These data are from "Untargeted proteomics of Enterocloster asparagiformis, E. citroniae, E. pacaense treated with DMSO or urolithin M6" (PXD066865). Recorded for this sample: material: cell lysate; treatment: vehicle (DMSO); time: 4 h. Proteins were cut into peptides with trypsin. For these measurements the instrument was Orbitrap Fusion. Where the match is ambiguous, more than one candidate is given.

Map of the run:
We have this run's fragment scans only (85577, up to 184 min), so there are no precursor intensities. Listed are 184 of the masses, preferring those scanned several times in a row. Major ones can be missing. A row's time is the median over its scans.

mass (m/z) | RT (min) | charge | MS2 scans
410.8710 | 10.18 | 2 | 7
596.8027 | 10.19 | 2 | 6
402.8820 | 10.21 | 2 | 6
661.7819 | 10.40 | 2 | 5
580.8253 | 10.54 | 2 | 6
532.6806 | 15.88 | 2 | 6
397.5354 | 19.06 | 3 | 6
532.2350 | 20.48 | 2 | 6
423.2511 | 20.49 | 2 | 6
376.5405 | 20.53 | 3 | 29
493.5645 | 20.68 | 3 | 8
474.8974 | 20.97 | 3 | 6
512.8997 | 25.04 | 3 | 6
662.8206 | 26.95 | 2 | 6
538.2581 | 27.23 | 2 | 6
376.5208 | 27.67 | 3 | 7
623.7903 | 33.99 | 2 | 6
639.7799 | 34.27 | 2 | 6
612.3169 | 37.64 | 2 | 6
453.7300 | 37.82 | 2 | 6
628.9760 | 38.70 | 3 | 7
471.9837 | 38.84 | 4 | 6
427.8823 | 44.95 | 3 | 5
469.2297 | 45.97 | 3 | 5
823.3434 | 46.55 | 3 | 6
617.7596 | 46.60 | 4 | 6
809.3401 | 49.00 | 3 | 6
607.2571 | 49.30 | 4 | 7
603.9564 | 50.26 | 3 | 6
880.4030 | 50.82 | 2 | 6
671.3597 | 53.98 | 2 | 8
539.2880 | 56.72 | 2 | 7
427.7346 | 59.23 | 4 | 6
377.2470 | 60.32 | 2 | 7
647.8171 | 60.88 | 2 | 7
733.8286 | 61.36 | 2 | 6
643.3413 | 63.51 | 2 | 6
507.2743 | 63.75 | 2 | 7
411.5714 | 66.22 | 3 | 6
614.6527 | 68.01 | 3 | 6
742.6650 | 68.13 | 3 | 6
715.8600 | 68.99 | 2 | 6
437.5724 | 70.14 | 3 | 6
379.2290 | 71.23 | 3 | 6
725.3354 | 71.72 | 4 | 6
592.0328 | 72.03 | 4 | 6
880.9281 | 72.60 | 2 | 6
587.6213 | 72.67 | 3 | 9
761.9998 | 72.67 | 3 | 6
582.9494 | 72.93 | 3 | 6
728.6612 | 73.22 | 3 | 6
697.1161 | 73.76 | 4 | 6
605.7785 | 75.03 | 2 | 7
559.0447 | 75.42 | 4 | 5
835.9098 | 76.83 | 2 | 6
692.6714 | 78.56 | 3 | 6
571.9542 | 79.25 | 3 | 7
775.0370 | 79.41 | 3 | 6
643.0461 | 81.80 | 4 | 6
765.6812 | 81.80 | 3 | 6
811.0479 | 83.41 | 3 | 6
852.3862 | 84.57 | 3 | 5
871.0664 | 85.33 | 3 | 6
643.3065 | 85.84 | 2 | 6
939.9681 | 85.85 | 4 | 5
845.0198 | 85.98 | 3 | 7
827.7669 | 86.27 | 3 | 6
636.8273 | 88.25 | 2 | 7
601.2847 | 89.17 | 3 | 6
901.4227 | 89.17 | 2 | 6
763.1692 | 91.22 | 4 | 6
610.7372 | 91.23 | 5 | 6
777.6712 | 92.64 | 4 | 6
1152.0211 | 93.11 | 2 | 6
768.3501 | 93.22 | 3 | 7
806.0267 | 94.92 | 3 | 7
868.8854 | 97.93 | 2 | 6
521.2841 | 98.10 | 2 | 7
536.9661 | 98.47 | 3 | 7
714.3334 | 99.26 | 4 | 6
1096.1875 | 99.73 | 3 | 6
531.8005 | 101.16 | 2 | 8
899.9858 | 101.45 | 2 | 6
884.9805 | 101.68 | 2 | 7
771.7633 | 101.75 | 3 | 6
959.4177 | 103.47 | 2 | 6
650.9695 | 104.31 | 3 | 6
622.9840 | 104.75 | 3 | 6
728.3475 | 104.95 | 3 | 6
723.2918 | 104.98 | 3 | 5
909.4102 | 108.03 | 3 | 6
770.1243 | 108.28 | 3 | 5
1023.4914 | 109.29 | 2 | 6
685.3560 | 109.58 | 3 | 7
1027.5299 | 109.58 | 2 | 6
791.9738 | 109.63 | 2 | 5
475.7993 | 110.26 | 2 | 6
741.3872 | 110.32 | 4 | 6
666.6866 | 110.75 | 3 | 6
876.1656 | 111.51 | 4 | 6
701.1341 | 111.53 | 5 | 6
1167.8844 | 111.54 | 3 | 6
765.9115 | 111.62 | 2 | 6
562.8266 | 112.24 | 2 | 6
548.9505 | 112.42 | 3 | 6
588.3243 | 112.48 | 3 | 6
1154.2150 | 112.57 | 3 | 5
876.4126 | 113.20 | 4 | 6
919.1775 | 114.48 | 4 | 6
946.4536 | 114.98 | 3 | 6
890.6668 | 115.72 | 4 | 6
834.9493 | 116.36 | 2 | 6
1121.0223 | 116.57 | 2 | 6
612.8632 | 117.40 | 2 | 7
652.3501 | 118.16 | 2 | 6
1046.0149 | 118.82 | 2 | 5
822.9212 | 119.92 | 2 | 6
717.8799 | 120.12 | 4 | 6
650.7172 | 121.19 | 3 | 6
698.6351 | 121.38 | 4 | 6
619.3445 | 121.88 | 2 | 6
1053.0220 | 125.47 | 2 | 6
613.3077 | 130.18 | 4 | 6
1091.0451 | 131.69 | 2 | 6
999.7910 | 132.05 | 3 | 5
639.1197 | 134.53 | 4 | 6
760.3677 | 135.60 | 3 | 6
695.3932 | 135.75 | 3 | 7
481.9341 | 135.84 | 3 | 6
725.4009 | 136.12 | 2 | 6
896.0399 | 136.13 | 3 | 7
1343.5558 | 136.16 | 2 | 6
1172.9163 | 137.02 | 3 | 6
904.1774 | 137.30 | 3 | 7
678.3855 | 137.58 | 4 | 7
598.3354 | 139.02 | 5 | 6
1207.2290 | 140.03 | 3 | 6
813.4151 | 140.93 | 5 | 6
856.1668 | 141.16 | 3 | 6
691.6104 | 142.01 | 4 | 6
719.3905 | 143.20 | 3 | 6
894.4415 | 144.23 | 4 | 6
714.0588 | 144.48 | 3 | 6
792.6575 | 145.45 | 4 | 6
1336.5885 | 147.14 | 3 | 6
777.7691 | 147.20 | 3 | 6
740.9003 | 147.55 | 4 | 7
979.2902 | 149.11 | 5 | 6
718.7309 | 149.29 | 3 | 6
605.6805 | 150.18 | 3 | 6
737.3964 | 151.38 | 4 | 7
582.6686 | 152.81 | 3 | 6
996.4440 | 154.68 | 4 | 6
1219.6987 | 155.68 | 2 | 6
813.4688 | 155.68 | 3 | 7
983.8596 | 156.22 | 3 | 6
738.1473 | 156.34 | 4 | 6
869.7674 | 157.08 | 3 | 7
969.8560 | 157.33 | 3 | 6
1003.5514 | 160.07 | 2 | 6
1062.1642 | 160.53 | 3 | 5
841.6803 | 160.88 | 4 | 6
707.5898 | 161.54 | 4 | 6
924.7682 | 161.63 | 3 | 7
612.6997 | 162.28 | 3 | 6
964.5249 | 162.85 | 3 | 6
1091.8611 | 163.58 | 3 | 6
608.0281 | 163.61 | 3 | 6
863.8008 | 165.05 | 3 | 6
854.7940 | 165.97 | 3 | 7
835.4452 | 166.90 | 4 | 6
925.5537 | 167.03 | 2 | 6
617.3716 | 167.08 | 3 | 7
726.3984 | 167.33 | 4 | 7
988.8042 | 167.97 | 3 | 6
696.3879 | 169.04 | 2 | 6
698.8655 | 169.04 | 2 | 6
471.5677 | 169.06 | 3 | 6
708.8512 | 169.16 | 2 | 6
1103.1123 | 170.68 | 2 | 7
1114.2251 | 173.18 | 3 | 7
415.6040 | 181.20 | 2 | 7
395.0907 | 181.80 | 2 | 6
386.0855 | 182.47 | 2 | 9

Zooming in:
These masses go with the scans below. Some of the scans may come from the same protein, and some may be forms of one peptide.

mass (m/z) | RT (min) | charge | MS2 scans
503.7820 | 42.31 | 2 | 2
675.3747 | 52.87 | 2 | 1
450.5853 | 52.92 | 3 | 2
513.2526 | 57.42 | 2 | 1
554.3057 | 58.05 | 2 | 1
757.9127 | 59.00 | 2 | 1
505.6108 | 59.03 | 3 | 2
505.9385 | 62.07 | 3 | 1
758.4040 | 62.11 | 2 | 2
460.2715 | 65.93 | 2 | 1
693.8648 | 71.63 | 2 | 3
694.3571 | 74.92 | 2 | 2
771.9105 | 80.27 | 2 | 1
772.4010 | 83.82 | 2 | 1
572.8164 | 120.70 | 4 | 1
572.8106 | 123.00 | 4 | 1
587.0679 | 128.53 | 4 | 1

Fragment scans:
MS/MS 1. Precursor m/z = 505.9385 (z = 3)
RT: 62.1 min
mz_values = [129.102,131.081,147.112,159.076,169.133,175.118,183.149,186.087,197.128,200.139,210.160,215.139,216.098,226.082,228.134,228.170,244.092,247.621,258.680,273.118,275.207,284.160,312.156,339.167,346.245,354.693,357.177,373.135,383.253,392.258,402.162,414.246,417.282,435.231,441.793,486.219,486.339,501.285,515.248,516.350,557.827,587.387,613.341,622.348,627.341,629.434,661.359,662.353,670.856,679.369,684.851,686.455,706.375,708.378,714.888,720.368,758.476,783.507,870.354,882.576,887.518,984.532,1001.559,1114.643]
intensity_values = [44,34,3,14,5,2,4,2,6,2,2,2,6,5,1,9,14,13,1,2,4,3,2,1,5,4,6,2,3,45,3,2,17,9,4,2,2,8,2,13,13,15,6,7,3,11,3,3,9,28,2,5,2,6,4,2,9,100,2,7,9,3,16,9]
Top hit: SANELNEELVAAKK (0.99)
From: Large ribosomal subunit protein uL29 (rpmC, A0ABV1D8S6, Enterocloster hominis) (or a close relative)
Explained peaks:
y1: 147.112
y2: 275.207
y3: 346.245
y4: 417.282
y5: 516.350
y5^2: 258.680
y6: 629.434
y7: 758.476
y8: 887.518
y9: 1001.559
y9^2: 501.285
y10: 1114.643
y10^2: 557.827
y11^2: 622.348
y12^2: 679.369
y13^2: 714.888
b2: 159.076
b3: 273.118
b4: 402.162
b5: 515.248
y1-18: 129.102
y9-17: 984.532
y11-18^2: 613.341
y12-17^2: 670.856
y13-17^2: 706.375
b8-17: 870.354
a2: 131.081
int(AN): 186.087
int(AK): 200.139
int(NE-28): 216.098
int(NE-18): 226.082
int(LN): 228.134
int(NE): 244.092
int(NEL-18): 339.167
int(NEL): 357.177
int(NEE): 373.135
int(ELNE): 486.219
Likely also present: KVPVTVLVR, 2+, precursor 505.84. Ions: y1 175.118, b2 228.170, y4 486.339, y5 587.387, y6 686.455, y7 783.507, y8 882.576

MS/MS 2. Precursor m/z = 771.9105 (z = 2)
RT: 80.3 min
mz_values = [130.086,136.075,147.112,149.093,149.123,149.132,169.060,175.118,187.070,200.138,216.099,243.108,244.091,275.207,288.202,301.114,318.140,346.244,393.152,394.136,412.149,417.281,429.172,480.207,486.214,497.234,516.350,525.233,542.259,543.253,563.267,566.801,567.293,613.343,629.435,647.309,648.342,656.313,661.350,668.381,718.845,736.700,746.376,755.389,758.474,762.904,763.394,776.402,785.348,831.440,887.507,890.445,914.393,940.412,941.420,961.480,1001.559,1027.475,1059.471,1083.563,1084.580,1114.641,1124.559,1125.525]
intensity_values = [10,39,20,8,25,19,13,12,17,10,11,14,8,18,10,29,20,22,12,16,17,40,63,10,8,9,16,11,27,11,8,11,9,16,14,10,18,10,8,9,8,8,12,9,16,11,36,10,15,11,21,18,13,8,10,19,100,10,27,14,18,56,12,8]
Top hit: [+27.9949]-SANQLNEELVAAKK (0.80); alternatively S[+27.9949]ANQLNEELVAAKK (0.05)
From: Large ribosomal subunit protein uL29 (rpmC, A0ABV1D8S6, Enterocloster hominis)
Explained peaks, taking the likeliest candidate:
y1: 147.112
y2: 275.207
y3: 346.244
y4: 417.281
y5: 516.350
y6: 629.435
y7: 758.474
y8: 887.507
y9: 1001.559
y10: 1114.641
b2: 187.070
b3: 301.114
b4: 429.172
b5: 542.259
b7: 785.348
b8: 914.393
b9: 1027.475
y1-17: 130.086
y11-17^2: 613.343
b2-18: 169.060
b4-17: 412.149
b5-17: 525.233
parent-18^2: 762.904
parent-17^2: 763.394
int(AK): 200.138
int(NE-28): 216.099
int(NQ): 243.108
int(NE): 244.091

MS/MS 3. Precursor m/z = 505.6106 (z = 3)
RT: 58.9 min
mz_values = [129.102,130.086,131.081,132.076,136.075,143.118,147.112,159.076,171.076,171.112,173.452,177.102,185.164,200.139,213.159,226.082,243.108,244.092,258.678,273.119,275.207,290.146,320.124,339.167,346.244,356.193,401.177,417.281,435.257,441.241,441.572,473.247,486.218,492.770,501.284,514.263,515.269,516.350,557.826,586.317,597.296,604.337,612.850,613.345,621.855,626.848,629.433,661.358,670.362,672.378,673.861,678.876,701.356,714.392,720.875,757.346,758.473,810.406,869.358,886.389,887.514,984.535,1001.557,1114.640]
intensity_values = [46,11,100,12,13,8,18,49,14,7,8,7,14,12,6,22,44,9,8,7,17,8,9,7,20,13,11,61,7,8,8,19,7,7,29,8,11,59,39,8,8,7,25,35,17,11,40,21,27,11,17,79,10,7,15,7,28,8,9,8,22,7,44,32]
Top hit: SANQLNEELVAAKK (0.99)
From: Large ribosomal subunit protein uL29 (rpmC, A0ABV1D8S6, Enterocloster hominis)
Explained peaks:
y1: 147.112
y2: 275.207
y3: 346.244
y4: 417.281
y5: 516.350
y5^2: 258.678
y6: 629.433
y7: 758.473
y8: 887.514
y9: 1001.557
y9^2: 501.284
y10: 1114.640
y10^2: 557.826
y11^2: 621.855
y12^2: 678.876
y13^2: 714.392
b2: 159.076
b3: 273.119
b4: 401.177
b5: 514.263
b7: 757.346
b8: 886.389
y1-18: 129.102
y1-17: 130.086
y8-18^2: 435.257
y9-17: 984.535
y9-17^2: 492.770
y11-18^2: 612.850
y11-17^2: 613.345
y12-17^2: 670.362
b8-17: 869.358
a2: 131.081
int(VA-28): 143.118
int(VA): 171.112
int(LV-28): 185.164
int(AK): 200.139
int(LV): 213.159
int(NE-18): 226.082
int(NQ): 243.108
int(NE): 244.092
int(NQL): 356.193
int(LNEE): 486.218

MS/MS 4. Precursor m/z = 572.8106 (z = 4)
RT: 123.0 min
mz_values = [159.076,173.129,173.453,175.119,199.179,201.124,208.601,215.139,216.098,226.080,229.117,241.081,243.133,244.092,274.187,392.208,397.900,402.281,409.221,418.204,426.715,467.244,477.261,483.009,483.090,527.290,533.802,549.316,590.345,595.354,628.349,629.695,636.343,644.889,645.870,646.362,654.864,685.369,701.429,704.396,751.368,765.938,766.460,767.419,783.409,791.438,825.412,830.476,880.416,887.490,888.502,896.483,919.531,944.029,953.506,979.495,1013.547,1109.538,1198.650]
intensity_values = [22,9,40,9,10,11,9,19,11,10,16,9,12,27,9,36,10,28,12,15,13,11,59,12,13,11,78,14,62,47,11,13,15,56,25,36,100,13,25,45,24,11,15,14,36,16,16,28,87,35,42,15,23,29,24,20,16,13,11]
Relative to scan 1, this peptide measures about 772.42 Da heavier. Shared peaks include scan 1's b2. Shifted by that mass, divided by the ion's charge: that scan's y1 to 919.531 (y7 here), y5^2 to 644.889 (y11^2 here), y9^2 to 887.490 (y15^2 here), y10^2 to 944.029 (y16^2 here).
Top hit: SANELNEELVAAKKELFNLR (0.99)
From: Large ribosomal subunit protein uL29 (rpmC, A0ABV1D8S6, Enterocloster hominis) (or a close relative)
Explained peaks:
y1: 175.119
y4: 549.316
y6: 791.438
y7: 919.531
y10^2: 595.354
y11^2: 644.889
y12^2: 701.429
y14^2: 830.476
y15^2: 887.490
y16^2: 944.029
y16^3: 629.695
b2: 159.076
Likely also present: GTLHLNDEVEIIGIHEDVRK, 4+, precursor 572.56. Ions: y3 402.281, b4 409.221, b6 636.343, b7 751.368, y6 783.409, b8 880.416, y8 953.506

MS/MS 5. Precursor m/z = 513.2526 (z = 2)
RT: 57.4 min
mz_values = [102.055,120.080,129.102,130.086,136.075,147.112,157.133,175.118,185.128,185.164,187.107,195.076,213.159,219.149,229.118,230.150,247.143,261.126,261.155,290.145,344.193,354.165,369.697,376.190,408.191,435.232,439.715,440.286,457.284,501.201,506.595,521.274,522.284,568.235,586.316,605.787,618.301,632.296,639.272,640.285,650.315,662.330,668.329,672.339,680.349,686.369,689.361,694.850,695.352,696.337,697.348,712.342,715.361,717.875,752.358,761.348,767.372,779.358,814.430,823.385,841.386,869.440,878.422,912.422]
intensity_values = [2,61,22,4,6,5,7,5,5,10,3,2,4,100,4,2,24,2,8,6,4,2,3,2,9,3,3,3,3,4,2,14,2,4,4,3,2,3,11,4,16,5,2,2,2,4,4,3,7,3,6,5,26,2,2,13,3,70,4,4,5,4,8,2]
Top hit: FVEELM[+15.9949]NK (0.99)
From: a variant or close relative of Large ribosomal subunit protein uL29 (rpmC, A0ABV1D8S6, Enterocloster hominis)
Explained peaks:
y1: 147.112
y2: 261.155
y3: 408.191
y4: 521.274
y5: 650.315
y6: 779.358
y7: 878.422
y7^2: 439.715
b2: 247.143
b3: 376.190
y1-18: 129.102
y1-17: 130.086
y3-64: 344.193
y5-64: 586.316
y6-64: 715.361
y6-18: 761.348
y7-64: 814.430
a2: 219.149
int(VE): 229.118
int(LM[+15.9949]): 261.126
imm. E: 102.055
imm. F: 120.080

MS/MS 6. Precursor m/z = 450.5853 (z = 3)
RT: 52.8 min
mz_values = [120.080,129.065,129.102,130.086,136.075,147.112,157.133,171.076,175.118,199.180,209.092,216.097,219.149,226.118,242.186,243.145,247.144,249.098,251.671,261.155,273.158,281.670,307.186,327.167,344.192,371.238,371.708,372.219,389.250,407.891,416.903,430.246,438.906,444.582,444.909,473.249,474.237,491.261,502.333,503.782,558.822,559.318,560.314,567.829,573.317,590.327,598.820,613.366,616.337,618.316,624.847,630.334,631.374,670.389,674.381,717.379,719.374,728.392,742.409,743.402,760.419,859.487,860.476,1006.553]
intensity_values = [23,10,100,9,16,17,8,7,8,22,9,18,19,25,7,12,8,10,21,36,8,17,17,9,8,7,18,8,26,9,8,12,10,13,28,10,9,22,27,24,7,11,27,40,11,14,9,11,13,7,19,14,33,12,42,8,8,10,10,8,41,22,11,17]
Top hit: TNKFVEELKNK (0.99)
From: Large ribosomal subunit protein uL29 (rpmC, A0ABV1D8S6, Enterocloster hominis)
Explained peaks:
y1: 147.112
y2: 261.155
y3: 389.250
y4: 502.333
y4^2: 251.671
y5: 631.374
y6: 760.419
y7: 859.487
y7^2: 430.246
y8: 1006.553
y8^2: 503.782
y9^2: 567.829
y10^2: 624.847
y10^3: 416.903
b2: 216.097
b3: 344.192
b4: 491.261
b5: 590.327
b6: 719.374
y1-18: 129.102
y1-17: 130.086
y2-18: 243.145
y3-18: 371.238
y5-18: 613.366
y5-18^2: 307.186
y6-18: 742.409
y6-18^2: 371.708
y9-18^2: 558.822
y9-17^2: 559.318
y10-17^2: 616.337
b3-17: 327.167
b4-18: 473.249
b4-17: 474.237
parent-18^3: 444.582
parent-17^3: 444.909
int(FV-28): 219.149
int(LK): 242.186
int(FV): 247.144
imm. F: 120.080

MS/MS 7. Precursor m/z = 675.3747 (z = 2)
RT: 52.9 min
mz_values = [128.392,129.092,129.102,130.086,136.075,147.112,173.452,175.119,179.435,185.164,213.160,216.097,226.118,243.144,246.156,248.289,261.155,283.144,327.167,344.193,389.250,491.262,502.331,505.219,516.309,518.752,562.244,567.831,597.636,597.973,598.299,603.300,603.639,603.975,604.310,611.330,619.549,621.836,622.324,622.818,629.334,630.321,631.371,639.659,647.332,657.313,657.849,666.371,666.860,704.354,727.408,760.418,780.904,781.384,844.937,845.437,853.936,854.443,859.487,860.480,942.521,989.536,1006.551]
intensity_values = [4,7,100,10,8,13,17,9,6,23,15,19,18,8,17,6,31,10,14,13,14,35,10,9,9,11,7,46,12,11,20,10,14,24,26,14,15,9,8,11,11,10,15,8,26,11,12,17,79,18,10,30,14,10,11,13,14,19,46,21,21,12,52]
The same neutral mass as scan 6, at another charge and at about the same time. The peaks in common include that scan's y2, y3, y4, y5, y6, y7, y8 and y9^2.
Top hit: TNKFVEELKNK (0.99)
From: Large ribosomal subunit protein uL29 (rpmC, A0ABV1D8S6, Enterocloster hominis)
Explained peaks:
y1: 147.112
y2: 261.155
y3: 389.250
y4: 502.331
y5: 631.371
y6: 760.418
y7: 859.487
y8: 1006.551
y9^2: 567.831
b2: 216.097
b3: 344.193
b4: 491.262
y1-18: 129.102
y1-17: 130.086
y2-18: 243.144
y8-17: 989.536
b3-17: 327.167
parent-18^2: 666.371
parent-17^2: 666.860

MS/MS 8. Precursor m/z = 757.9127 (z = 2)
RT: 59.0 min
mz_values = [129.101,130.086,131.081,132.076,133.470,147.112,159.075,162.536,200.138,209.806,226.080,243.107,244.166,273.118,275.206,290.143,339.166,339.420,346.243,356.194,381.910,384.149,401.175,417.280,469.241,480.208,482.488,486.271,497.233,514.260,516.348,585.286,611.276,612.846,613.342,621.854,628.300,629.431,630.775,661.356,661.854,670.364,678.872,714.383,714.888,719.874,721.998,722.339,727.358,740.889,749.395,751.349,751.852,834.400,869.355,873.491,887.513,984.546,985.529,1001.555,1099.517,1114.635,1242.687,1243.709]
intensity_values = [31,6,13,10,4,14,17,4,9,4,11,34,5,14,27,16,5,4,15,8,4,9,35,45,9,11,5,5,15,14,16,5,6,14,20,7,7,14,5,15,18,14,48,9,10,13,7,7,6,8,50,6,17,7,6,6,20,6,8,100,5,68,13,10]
Same neutral mass as scan 3, at another charge and at about the same time. Shared peaks include scan 3's y4, y5, y6, y8, y9, y10, y11^2 and y12^2.
Top hit: SANQLNEELVAAKK (0.99)
From: Large ribosomal subunit protein uL29 (rpmC, A0ABV1D8S6, Enterocloster hominis)
Explained peaks:
y1: 147.112
y2: 275.206
y3: 346.243
y4: 417.280
y5: 516.348
y6: 629.431
y8: 887.513
y9: 1001.555
y10: 1114.635
y11: 1242.687
y11^2: 621.854
y12^2: 678.872
b2: 159.075
b3: 273.118
b4: 401.175
b5: 514.260
b6: 628.300
y1-18: 129.101
y1-17: 130.086
y11-18^2: 612.846
y11-17^2: 613.342
y12-17^2: 670.364
b4-17: 384.149
b5-17: 497.233
b6-17: 611.276
b8-17: 869.355
a2: 131.081
parent-17^2: 749.395
int(AK): 200.138
int(NQ): 243.107

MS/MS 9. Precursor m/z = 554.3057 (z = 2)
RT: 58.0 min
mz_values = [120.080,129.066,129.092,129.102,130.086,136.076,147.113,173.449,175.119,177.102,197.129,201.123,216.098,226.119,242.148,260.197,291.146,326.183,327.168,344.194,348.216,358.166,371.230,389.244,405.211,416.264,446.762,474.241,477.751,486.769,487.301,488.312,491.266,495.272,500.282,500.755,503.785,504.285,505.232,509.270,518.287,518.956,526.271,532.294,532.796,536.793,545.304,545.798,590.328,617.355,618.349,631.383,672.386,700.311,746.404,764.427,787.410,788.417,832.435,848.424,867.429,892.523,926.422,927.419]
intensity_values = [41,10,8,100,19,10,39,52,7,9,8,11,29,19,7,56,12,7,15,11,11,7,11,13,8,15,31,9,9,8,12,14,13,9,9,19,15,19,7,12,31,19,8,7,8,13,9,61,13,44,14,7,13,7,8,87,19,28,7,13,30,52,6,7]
Against scan 6, this peptide measures about 242.14 Da lighter. Recurring here: scan 6's b2, b3, b4, b5 and y1. Moved by the same mass: that scan's y4 to 260.197 (y2 here), y5 to 389.244 (y3 here), y6 to 518.287 (y4 here), y7 to 617.355 (y5 here), y8 to 764.427 (y6 here).
Top hit: TNKFVEELK (0.99)
From: Large ribosomal subunit protein uL29 (rpmC, A0ABV1D8S6, Enterocloster hominis)
Explained peaks:
y1: 147.113
y2: 260.197
y3: 389.244
y4: 518.287
y5: 617.355
y6: 764.427
y7: 892.523
y7^2: 446.762
y8^2: 503.785
b2: 216.098
b3: 344.194
b4: 491.266
b5: 590.328
b7: 848.424
y1-18: 129.102
y1-17: 130.086
y3-18: 371.230
y4-18: 500.282
y6-18: 746.404
y8-17^2: 495.272
b3-18: 326.183
b3-17: 327.168
b4-17: 474.241
parent-18^2: 545.304
parent-17^2: 545.798
int(VEE): 358.166
int(KFVE): 504.285
int(FVEE): 505.232
imm. F: 120.080

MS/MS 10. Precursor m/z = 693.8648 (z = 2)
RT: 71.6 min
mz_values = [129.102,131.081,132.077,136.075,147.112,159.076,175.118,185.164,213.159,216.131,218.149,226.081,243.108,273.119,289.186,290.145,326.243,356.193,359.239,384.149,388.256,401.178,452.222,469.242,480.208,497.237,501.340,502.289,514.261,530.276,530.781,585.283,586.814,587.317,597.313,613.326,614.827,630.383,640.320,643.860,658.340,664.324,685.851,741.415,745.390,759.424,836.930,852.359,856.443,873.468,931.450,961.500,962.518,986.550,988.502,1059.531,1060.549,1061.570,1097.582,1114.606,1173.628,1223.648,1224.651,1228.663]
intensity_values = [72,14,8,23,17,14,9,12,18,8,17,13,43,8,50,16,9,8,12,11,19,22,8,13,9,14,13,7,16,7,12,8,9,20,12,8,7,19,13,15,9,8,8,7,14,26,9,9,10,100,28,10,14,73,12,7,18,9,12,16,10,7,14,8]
Compared with scan 3, the neutral mass is about 128.09 Da lighter. Shared peaks include scan 3's b2, b3, b4, b5 and y1. Shifted by that mass: that scan's y3 to 218.149 (y2 here), y4 to 289.186 (y3 here), y5 to 388.256 (y4 here), y6 to 501.340 (y5 here), y7 to 630.383 (y6 here).
Top hit: SANQLNEELVAAK (0.99)
From: Large ribosomal subunit protein uL29 (rpmC, A0ABV1D8S6, Enterocloster hominis)
Explained peaks:
y1: 147.112
y2: 218.149
y3: 289.186
y4: 388.256
y5: 501.340
y6: 630.383
y7: 759.424
y8: 873.468
y9: 986.550
y10: 1114.606
y11: 1228.663
y11^2: 614.827
b2: 159.076
b3: 273.119
b4: 401.178
b5: 514.261
y1-18: 129.102
y7-18: 741.415
y8-17: 856.443
y10-17: 1097.582
b4-17: 384.149
b5-17: 497.237
a2: 131.081
int(LV-28): 185.164
int(LV): 213.159
int(NQ): 243.108
int(NQL): 356.193

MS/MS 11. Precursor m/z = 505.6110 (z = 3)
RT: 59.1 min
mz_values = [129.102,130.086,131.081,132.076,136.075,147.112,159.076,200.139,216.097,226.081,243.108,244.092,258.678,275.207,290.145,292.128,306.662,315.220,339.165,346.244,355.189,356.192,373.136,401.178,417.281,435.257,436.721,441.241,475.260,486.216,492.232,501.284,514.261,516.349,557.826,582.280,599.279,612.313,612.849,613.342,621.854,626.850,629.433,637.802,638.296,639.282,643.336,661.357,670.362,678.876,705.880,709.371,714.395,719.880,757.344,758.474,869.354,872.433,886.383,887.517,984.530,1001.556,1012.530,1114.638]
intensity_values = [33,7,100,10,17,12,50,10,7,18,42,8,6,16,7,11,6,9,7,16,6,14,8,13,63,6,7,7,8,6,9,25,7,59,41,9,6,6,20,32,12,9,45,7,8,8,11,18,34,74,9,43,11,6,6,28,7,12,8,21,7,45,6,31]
Same neutral mass as scan 8, at another charge and at about the same time. The peaks in common include scan 8's y4, y5, y6, y8, y9, y10, y11^2 and y12^2.
Top hit: SANQLNEELVAAKK (0.99)
From: Large ribosomal subunit protein uL29 (rpmC, A0ABV1D8S6, Enterocloster hominis)
Explained peaks:
y1: 147.112
y2: 275.207
y3: 346.244
y4: 417.281
y5: 516.349
y5^2: 258.678
y6: 629.433
y6^2: 315.220
y7: 758.474
y8: 887.517
y9: 1001.556
y9^2: 501.284
y10: 1114.638
y10^2: 557.826
y11^2: 621.854
y12^2: 678.876
y13^2: 714.395
b2: 159.076
b4: 401.178
b5: 514.261
b7: 757.344
b8: 886.383
y1-18: 129.102
y1-17: 130.086
y8-18^2: 435.257
y9-17: 984.530
y11-18^2: 612.849
y11-17^2: 613.342
y12-17^2: 670.362
y13-17^2: 705.880
b8-17: 869.354
a2: 131.081
int(AK): 200.139
int(NE-28): 216.097
int(NE-18): 226.081
int(NQ): 243.108
int(NE): 244.092
int(NQL): 356.192
int(NEE): 373.136
int(LNEE): 486.216

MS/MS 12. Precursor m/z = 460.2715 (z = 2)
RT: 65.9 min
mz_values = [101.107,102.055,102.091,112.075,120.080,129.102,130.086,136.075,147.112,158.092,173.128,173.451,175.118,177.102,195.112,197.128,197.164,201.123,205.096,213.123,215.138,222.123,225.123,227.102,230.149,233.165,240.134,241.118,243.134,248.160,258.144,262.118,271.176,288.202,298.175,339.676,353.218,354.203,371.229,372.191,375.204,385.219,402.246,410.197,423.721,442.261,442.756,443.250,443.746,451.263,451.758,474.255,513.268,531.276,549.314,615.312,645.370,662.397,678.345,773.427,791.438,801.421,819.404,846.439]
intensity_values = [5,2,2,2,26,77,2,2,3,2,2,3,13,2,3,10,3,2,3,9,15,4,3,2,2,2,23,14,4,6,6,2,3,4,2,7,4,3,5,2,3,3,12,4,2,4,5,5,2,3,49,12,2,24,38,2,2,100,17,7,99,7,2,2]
Against scan 4, this peptide measures about 1368.68 Da lighter. The peaks in common include that scan's y1, y4 and y6.
Top hit: KELFNLR (0.99)
From: Large ribosomal subunit protein uL29 (rpmC, A0ABV1D8S6, Enterocloster hominis)
Explained peaks:
y1: 175.118
y2: 288.202
y3: 402.246
y4: 549.314
y5: 662.397
y6: 791.438
b2: 258.144
b3: 371.229
y1-17: 158.092
y2-17: 271.176
y3-17: 385.219
y5-17: 645.370
y6-18: 773.427
b2-18: 240.134
b2-17: 241.118
b3-18: 353.218
b3-17: 354.203
b5-17: 615.312
a1: 101.107
a2: 230.149
parent-18^2: 451.263
parent-17^2: 451.758
int(EL-28): 215.138
int(EL-18): 225.123
int(EL): 243.134
int(FN): 262.118
int(LFN): 375.204
imm. E: 102.055
imm. F: 120.080

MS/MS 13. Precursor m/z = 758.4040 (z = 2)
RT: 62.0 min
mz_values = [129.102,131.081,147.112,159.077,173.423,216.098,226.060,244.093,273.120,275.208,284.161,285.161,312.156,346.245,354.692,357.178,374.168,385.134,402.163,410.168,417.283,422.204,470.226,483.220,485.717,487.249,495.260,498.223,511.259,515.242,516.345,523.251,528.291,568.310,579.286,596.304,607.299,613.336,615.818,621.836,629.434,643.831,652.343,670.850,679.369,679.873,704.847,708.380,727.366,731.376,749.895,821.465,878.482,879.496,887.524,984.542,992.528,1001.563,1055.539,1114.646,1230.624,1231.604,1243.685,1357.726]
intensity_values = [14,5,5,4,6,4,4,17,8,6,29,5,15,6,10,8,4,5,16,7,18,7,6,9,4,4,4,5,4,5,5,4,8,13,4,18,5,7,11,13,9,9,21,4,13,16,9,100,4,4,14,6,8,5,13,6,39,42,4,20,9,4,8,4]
The same neutral mass as scan 1, at another charge and at about the same time. Recurring here: scan 1's y3, y4, y5, y6, y8, y9, y10 and y12^2.
Top hit: SANELNEELVAAKK (0.99)
From: Large ribosomal subunit protein uL29 (rpmC, A0ABV1D8S6, Enterocloster hominis) (or a close relative)
Explained peaks:
y1: 147.112
y2: 275.208
y3: 346.245
y4: 417.283
y5: 516.345
y6: 629.434
y8: 887.524
y9: 1001.563
y10: 1114.646
y11: 1243.685
y12: 1357.726
y12^2: 679.369
b2: 159.077
b3: 273.120
b4: 402.163
b5: 515.242
y1-18: 129.102
y9-17: 984.542
y11-18^2: 613.336
y12-17^2: 670.850
b4-17: 385.134
b5-17: 498.223
a2: 131.081
a4: 374.168
a5: 487.249
parent-17^2: 749.895
int(NEL): 357.178
y12^2 isotope: 679.873

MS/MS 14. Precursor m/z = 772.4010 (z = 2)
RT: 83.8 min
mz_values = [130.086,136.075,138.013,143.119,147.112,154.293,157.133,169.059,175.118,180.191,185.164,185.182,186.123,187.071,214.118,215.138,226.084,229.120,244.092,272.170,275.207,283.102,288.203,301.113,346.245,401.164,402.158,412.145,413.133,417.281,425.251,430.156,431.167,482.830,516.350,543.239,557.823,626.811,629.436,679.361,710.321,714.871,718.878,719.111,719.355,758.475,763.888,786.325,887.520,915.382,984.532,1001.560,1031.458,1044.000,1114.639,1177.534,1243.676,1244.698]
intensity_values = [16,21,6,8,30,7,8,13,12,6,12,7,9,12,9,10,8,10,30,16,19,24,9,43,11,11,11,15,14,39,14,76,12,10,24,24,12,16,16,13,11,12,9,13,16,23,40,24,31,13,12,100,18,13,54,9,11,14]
Compared with scan 1, the neutral mass is about 27.99 Da heavier. The peaks in common include scan 1's y5, y6, y7, y8, y9, y10, y10^2 and y12^2. Shifted by that mass: that scan's b2 to 187.071, b3 to 301.113, b4 to 430.156, b5 to 543.239.
Top hit: [+27.9949]-SANELNEELVAAKK (0.85); alternatively S[+27.9949]ANELNEELVAAKK (0.05)
From: Large ribosomal subunit protein uL29 (rpmC, A0ABV1D8S6, Enterocloster hominis) (or a close relative)
Explained peaks, taking the likeliest candidate:
y1: 147.112
y2: 275.207
y3: 346.245
y4: 417.281
y5: 516.350
y6: 629.436
y7: 758.475
y8: 887.520
y9: 1001.560
y10: 1114.639
y10^2: 557.823
y11: 1243.676
y12^2: 679.361
b2: 187.071
b3: 301.113
b4: 430.156
b5: 543.239
b7: 786.325
y1-17: 130.086
y9-17: 984.532
b2-18: 169.059
b3-18: 283.102
b4-18: 412.145
b4-17: 413.133
a4: 402.158
parent-17^2: 763.888
int(NE): 244.092

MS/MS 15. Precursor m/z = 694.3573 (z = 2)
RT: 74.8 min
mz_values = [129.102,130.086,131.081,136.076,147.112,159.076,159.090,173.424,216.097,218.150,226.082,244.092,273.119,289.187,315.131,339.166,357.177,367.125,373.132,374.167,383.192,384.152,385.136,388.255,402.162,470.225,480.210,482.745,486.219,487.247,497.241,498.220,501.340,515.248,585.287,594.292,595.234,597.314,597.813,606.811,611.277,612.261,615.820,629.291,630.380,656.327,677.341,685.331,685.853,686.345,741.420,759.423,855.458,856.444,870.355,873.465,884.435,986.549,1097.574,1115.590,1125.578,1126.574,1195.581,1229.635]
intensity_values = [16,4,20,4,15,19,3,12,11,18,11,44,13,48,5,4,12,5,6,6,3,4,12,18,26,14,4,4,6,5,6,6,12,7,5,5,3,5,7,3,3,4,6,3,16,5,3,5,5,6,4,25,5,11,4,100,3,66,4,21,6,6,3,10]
Relative to scan 13, this peptide measures about 128.09 Da lighter. The peaks in common include scan 13's b2, b3, b4, b5 and y1. Moved by the same mass: scan 13's y3 to 218.150 (y2 here), y4 to 289.187 (y3 here), y5 to 388.255 (y4 here), y6 to 501.340 (y5 here), y8 to 759.423 (y7 here).
Top hit: SANELNEELVAAK (0.99)
From: Large ribosomal subunit protein uL29 (rpmC, A0ABV1D8S6, Enterocloster hominis) (or a close relative)
Explained peaks:
y1: 147.112
y2: 218.150
y3: 289.187
y4: 388.255
y5: 501.340
y6: 630.380
y7: 759.423
y8: 873.465
y9: 986.549
y10: 1115.590
y11: 1229.635
b2: 159.076
b3: 273.119
b4: 402.162
b5: 515.248
b6: 629.291
y1-18: 129.102
y1-17: 130.086
y7-18: 741.420
y8-18: 855.458
y8-17: 856.444
y10-18: 1097.574
y11-17^2: 606.811
b4-18: 384.152
b4-17: 385.136
b5-17: 498.220
b6-18: 611.277
b6-17: 612.261
a2: 131.081
a4: 374.167
a5: 487.247
int(NE-28): 216.097
int(NE-18): 226.082
int(NE): 244.092
int(ANE): 315.131
int(NEL-18): 339.166
int(NEL): 357.177
int(NEE): 373.132
int(ELNE): 486.219

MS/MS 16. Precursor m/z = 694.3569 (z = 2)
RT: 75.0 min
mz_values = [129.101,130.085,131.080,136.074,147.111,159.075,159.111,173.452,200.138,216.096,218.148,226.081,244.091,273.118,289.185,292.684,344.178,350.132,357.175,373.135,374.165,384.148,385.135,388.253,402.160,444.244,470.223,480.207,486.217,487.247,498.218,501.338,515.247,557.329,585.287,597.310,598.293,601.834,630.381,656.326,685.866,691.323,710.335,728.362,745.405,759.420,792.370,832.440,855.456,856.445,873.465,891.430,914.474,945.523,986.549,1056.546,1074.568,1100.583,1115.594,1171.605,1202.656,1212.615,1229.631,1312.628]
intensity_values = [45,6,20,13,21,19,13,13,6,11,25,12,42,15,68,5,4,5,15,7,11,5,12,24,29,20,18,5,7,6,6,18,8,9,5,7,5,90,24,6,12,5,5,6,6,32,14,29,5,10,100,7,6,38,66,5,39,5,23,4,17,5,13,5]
Same precursor as scan 15 and at about the same time. Shared peaks include scan 15's y4, y5, y6, y7, y8, y9, y10 and y11.
Top hit: SANELNEELVAAK (0.99)
From: Large ribosomal subunit protein uL29 (rpmC, A0ABV1D8S6, Enterocloster hominis) (or a close relative)
Explained peaks:
y1: 147.111
y2: 218.148
y3: 289.185
y4: 388.253
y5: 501.338
y6: 630.381
y7: 759.420
y8: 873.465
y9: 986.549
y10: 1115.594
y11: 1229.631
b2: 159.075
b3: 273.118
b4: 402.160
b5: 515.247
y1-18: 129.101
y1-17: 130.085
y2-18: 200.138
y8-18: 855.456
y8-17: 856.445
y11-17: 1212.615
b4-18: 384.148
b4-17: 385.135
b5-17: 498.218
a2: 131.080
a4: 374.165
a5: 487.247
int(NE-28): 216.096
int(NE-18): 226.081
int(NE): 244.091
int(NEL): 357.175
int(NEE): 373.135
int(ELNE): 486.217

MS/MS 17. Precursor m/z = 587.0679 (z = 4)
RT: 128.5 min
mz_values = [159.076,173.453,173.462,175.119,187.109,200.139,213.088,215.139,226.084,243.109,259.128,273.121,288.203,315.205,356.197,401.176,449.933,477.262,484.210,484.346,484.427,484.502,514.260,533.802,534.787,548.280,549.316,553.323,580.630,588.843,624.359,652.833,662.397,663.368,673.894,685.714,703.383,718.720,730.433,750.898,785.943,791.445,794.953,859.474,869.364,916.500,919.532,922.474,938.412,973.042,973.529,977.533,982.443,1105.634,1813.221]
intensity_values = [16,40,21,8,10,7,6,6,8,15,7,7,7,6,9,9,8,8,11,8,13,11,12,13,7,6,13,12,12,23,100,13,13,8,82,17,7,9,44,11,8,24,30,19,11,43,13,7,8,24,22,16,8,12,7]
Top hit: SANQLNEELVAAK[+58.0055]KELFNLR (0.45); alternatively SANQLNEELVAAKK[+58.0055]ELFNLR (0.25); alternatively anything else (0.30)
From: Large ribosomal subunit protein uL29 (rpmC, A0ABV1D8S6, Enterocloster hominis), if the peptide is right
Explained peaks, taking the likeliest candidate:
y1: 175.119
y2: 288.203
y4: 549.316
y5: 662.397
y6: 791.445
y7: 919.532
y8: 1105.634
y8^2: 553.323
y9^2: 588.843
y10^2: 624.359
y11^2: 673.894
y12^2: 730.433
y13^2: 794.953
y14^2: 859.474
y15^2: 916.500
y16^2: 973.042
b2: 159.076
b3: 273.121
b4: 401.176
b5: 514.260
y13-18^2: 785.943
b8-17: 869.364
b9-17: 982.443
int(NQ): 243.109
int(K[+58.0055]K): 315.205

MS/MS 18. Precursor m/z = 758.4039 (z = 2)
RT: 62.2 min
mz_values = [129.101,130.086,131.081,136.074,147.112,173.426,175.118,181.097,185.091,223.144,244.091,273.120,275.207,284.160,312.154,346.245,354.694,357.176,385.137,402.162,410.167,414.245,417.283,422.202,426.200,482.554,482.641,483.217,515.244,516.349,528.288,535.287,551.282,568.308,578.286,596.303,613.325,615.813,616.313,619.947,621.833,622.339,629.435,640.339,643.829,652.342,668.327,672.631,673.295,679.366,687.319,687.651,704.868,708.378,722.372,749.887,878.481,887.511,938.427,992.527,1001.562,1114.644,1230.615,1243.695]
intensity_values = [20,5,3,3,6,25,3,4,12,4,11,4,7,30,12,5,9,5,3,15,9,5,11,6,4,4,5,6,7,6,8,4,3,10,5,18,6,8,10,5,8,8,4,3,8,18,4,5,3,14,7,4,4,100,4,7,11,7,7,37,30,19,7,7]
Same precursor as scan 13 and at about the same time. The peaks in common include that scan's y4, y5, y6, y8, y9, y10, y11 and y12^2.
Top hit: SANELNEELVAAKK (0.99)
From: Large ribosomal subunit protein uL29 (rpmC, A0ABV1D8S6, Enterocloster hominis) (or a close relative)
Explained peaks:
y1: 147.112
y2: 275.207
y3: 346.245
y4: 417.283
y5: 516.349
y6: 629.435
y8: 887.511
y9: 1001.562
y10: 1114.644
y11: 1243.695
y11^2: 622.339
y12^2: 679.366
b3: 273.120
b4: 402.162
b5: 515.244
y1-18: 129.101
y1-17: 130.086
b4-17: 385.137
a2: 131.081
parent-17^2: 749.887
int(NEL): 357.176

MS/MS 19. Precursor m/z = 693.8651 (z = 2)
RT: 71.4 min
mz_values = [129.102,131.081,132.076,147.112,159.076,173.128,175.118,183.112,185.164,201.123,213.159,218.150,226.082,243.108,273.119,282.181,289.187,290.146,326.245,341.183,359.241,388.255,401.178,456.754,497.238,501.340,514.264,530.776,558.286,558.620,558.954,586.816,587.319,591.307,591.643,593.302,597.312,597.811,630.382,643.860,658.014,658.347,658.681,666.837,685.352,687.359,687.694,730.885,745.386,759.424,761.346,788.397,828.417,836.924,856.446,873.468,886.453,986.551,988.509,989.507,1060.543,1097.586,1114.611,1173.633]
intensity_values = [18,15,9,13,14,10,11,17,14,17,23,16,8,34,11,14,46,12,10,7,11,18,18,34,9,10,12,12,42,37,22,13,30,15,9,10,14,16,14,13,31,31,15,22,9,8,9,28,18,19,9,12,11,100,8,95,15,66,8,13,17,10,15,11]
The same precursor as scan 10 and at about the same time. The peaks in common include scan 10's y3, y4, y5, y6, y7, y8, y9 and y10.
Top hit: SANQLNEELVAAK (0.99)
From: Large ribosomal subunit protein uL29 (rpmC, A0ABV1D8S6, Enterocloster hominis)
Explained peaks:
y1: 147.112
y2: 218.150
y3: 289.187
y4: 388.255
y5: 501.340
y6: 630.382
y7: 759.424
y8: 873.468
y9: 986.551
y10: 1114.611
b2: 159.076
b3: 273.119
b4: 401.178
b5: 514.264
y1-18: 129.102
y2-17: 201.123
y8-17: 856.446
y10-17: 1097.586
b5-17: 497.238
a2: 131.081
parent-17^2: 685.352

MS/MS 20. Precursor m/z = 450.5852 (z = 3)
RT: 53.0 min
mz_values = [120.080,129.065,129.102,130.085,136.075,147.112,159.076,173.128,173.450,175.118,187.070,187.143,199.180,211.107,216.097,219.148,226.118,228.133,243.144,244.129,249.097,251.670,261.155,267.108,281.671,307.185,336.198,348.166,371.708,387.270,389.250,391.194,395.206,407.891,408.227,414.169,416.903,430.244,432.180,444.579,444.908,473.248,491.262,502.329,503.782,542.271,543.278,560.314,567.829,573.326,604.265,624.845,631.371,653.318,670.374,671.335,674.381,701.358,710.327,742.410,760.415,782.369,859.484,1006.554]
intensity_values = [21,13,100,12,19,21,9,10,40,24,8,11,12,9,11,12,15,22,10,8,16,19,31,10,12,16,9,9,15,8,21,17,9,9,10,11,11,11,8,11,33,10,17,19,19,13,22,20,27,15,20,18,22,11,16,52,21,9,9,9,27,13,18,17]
The same precursor as scan 6 and at about the same time. Shared peaks include that scan's y6, y7, y7^2, y8, y8^2, y9^2, y10^2 and y10^3.
Top hit: TNKFVEELKNK (0.99)
From: Large ribosomal subunit protein uL29 (rpmC, A0ABV1D8S6, Enterocloster hominis)
Explained peaks:
y1: 147.112
y2: 261.155
y3: 389.250
y4: 502.329
y4^2: 251.670
y5: 631.371
y6: 760.415
y7: 859.484
y7^2: 430.244
y8: 1006.554
y8^2: 503.782
y9^2: 567.829
y10^2: 624.845
y10^3: 416.903
b2: 216.097
b4: 491.262
y1-18: 129.102
y1-17: 130.085
y2-18: 243.144
y2-17: 244.129
y5-18^2: 307.185
y6-18: 742.410
y6-18^2: 371.708
b4-18: 473.248
b6-18: 701.358
parent-18^3: 444.579
parent-17^3: 444.908
imm. F: 120.080

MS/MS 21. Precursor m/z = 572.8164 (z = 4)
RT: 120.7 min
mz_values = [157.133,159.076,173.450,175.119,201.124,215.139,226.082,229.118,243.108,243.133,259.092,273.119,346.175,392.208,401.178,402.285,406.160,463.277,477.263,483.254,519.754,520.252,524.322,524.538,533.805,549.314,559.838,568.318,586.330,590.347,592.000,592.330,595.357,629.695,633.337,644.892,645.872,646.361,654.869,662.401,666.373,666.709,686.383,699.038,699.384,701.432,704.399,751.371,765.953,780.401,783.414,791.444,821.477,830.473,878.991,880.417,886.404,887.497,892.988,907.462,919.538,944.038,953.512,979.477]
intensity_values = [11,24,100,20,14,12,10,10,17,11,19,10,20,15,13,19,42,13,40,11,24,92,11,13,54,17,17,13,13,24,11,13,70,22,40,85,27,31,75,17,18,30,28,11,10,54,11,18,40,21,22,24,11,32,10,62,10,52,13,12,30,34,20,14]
Top hit: SANQLNEELVAAKKELFNLR isolated at M+1 (0.99)
From: Large ribosomal subunit protein uL29 (rpmC, A0ABV1D8S6, Enterocloster hominis)
Explained peaks:
y1: 175.119
y4: 549.314
y5: 662.401
y6: 791.444
y7: 919.538
y8^2: 524.322
y9^2: 559.838
y10^2: 595.357
y11^2: 644.892
y12^2: 701.432
y13^2: 765.953
y14^2: 830.473
y15^2: 887.497
y15^3: 592.000
y16^2: 944.038
y16^3: 629.695
b2: 159.076
b3: 273.119
b4: 401.178
y14-18^2: 821.477
y15-17^2: 878.991
y15^3 isotope: 592.330

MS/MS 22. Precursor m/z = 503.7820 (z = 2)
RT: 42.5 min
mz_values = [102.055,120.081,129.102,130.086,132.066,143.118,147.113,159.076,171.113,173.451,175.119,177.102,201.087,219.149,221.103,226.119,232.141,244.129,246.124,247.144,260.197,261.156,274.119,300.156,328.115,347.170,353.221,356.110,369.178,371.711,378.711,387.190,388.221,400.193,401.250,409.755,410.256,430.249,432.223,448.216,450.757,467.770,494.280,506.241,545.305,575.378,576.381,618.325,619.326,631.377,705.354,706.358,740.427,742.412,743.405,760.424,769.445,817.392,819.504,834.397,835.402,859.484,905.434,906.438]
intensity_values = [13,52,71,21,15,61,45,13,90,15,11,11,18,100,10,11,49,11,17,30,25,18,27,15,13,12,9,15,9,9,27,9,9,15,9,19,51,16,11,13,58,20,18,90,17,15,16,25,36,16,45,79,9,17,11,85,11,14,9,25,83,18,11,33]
Against scan 20, this peptide measures about 343.18 Da lighter. Recurring here: scan 20's y1, y2, y5, y6, y7 and y7^2.
Top hit: FVEELKNK (0.99)
From: Large ribosomal subunit protein uL29 (rpmC, A0ABV1D8S6, Enterocloster hominis)
Explained peaks:
y1: 147.113
y2: 261.156
y5: 631.377
y6: 760.424
y7: 859.484
y7^2: 430.249
b2: 247.144
b5: 618.325
y1-18: 129.102
y1-17: 130.086
y2-17: 244.129
y6-18: 742.412
y6-17: 743.405
y6-18^2: 371.711
a2: 219.149
imm. E: 102.055
imm. F: 120.081
Likely also present: VAESLGTDGR, 2+, precursor 502.75. Ions: b2 171.113, y1 175.119, y2 232.141, b3 300.156, y3 347.170, b4 387.190, y4 448.216, y7 705.354, y8 834.397, y9 905.434

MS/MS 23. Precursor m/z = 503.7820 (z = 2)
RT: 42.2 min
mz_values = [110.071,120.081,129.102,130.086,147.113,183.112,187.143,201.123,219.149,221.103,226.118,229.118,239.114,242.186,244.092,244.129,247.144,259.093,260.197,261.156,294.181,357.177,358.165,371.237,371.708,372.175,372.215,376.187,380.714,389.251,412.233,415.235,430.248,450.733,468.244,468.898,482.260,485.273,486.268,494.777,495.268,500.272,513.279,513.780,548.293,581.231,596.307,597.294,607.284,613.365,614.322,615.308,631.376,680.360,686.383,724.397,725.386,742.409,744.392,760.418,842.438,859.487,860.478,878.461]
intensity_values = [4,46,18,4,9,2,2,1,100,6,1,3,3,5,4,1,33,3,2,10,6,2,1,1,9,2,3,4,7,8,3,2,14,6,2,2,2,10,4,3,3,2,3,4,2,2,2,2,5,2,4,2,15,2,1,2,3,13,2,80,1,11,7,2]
The same precursor as scan 22 and at about the same time. Recurring here: that scan's b2, y1, y2, y5, y6, y7 and y7^2.
Top hit: FVEELKNK (0.99)
From: Large ribosomal subunit protein uL29 (rpmC, A0ABV1D8S6, Enterocloster hominis)
Explained peaks:
y1: 147.113
y2: 261.156
y3: 389.251
y5: 631.376
y6: 760.418
y6^2: 380.714
y7: 859.487
y7^2: 430.248
b2: 247.144
b3: 376.187
y1-18: 129.102
y1-17: 130.086
y2-17: 244.129
y3-18: 371.237
y5-18: 613.365
y6-18: 742.409
y6-18^2: 371.708
b7-18: 842.438
a2: 219.149
parent-18^2: 494.777
parent-17^2: 495.268
int(VE-28): 201.123
int(VE): 229.118
int(LK): 242.186
int(EE): 259.093
int(EEL): 372.175
int(ELKN): 485.273
int(EELK): 500.272
imm. F: 120.081

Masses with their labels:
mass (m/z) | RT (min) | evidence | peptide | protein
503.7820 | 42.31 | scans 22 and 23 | FVEELKNK | rpmC
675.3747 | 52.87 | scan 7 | TNKFVEELKNK | rpmC
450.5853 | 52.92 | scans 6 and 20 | TNKFVEELKNK | rpmC
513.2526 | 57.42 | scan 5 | FVEELM[+15.9949]NK | a variant or close relative of rpmC
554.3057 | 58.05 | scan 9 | TNKFVEELK | rpmC
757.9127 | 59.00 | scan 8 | SANQLNEELVAAKK | rpmC
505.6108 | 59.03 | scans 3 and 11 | SANQLNEELVAAKK | rpmC
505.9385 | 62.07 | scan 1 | SANELNEELVAAKK | rpmC (or a close relative)
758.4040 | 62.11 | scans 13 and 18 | SANELNEELVAAKK | rpmC (or a close relative)
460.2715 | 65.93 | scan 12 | KELFNLR | rpmC
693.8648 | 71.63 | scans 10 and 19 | SANQLNEELVAAK | rpmC
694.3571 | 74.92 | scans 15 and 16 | SANELNEELVAAK | rpmC (or a close relative)
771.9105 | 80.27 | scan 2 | [+27.9949]-SANQLNEELVAAKK (site uncertain) | rpmC
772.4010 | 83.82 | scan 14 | [+27.9949]-SANELNEELVAAKK (site uncertain) | rpmC (or a close relative)
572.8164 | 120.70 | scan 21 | SANQLNEELVAAKKELFNLR isolated at M+1 | rpmC
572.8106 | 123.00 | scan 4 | SANELNEELVAAKKELFNLR | rpmC (or a close relative)
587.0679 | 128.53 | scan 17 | SANQLNEELVAAK[+58.0055]KELFNLR (only a guess) | rpmC, if the peptide is right

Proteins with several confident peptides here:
- Scans 1, 2, 3, 4, 5, 6, 7, 8, 9, 10, 11, 12, 13, 14, 15, 16, 18, 19, 20, 21, 22 and 23: 11 peptides of Large ribosomal subunit protein uL29 (rpmC, A0ABV1D8S6, Enterocloster hominis) or of its close relatives. Scan 17 may belong here too.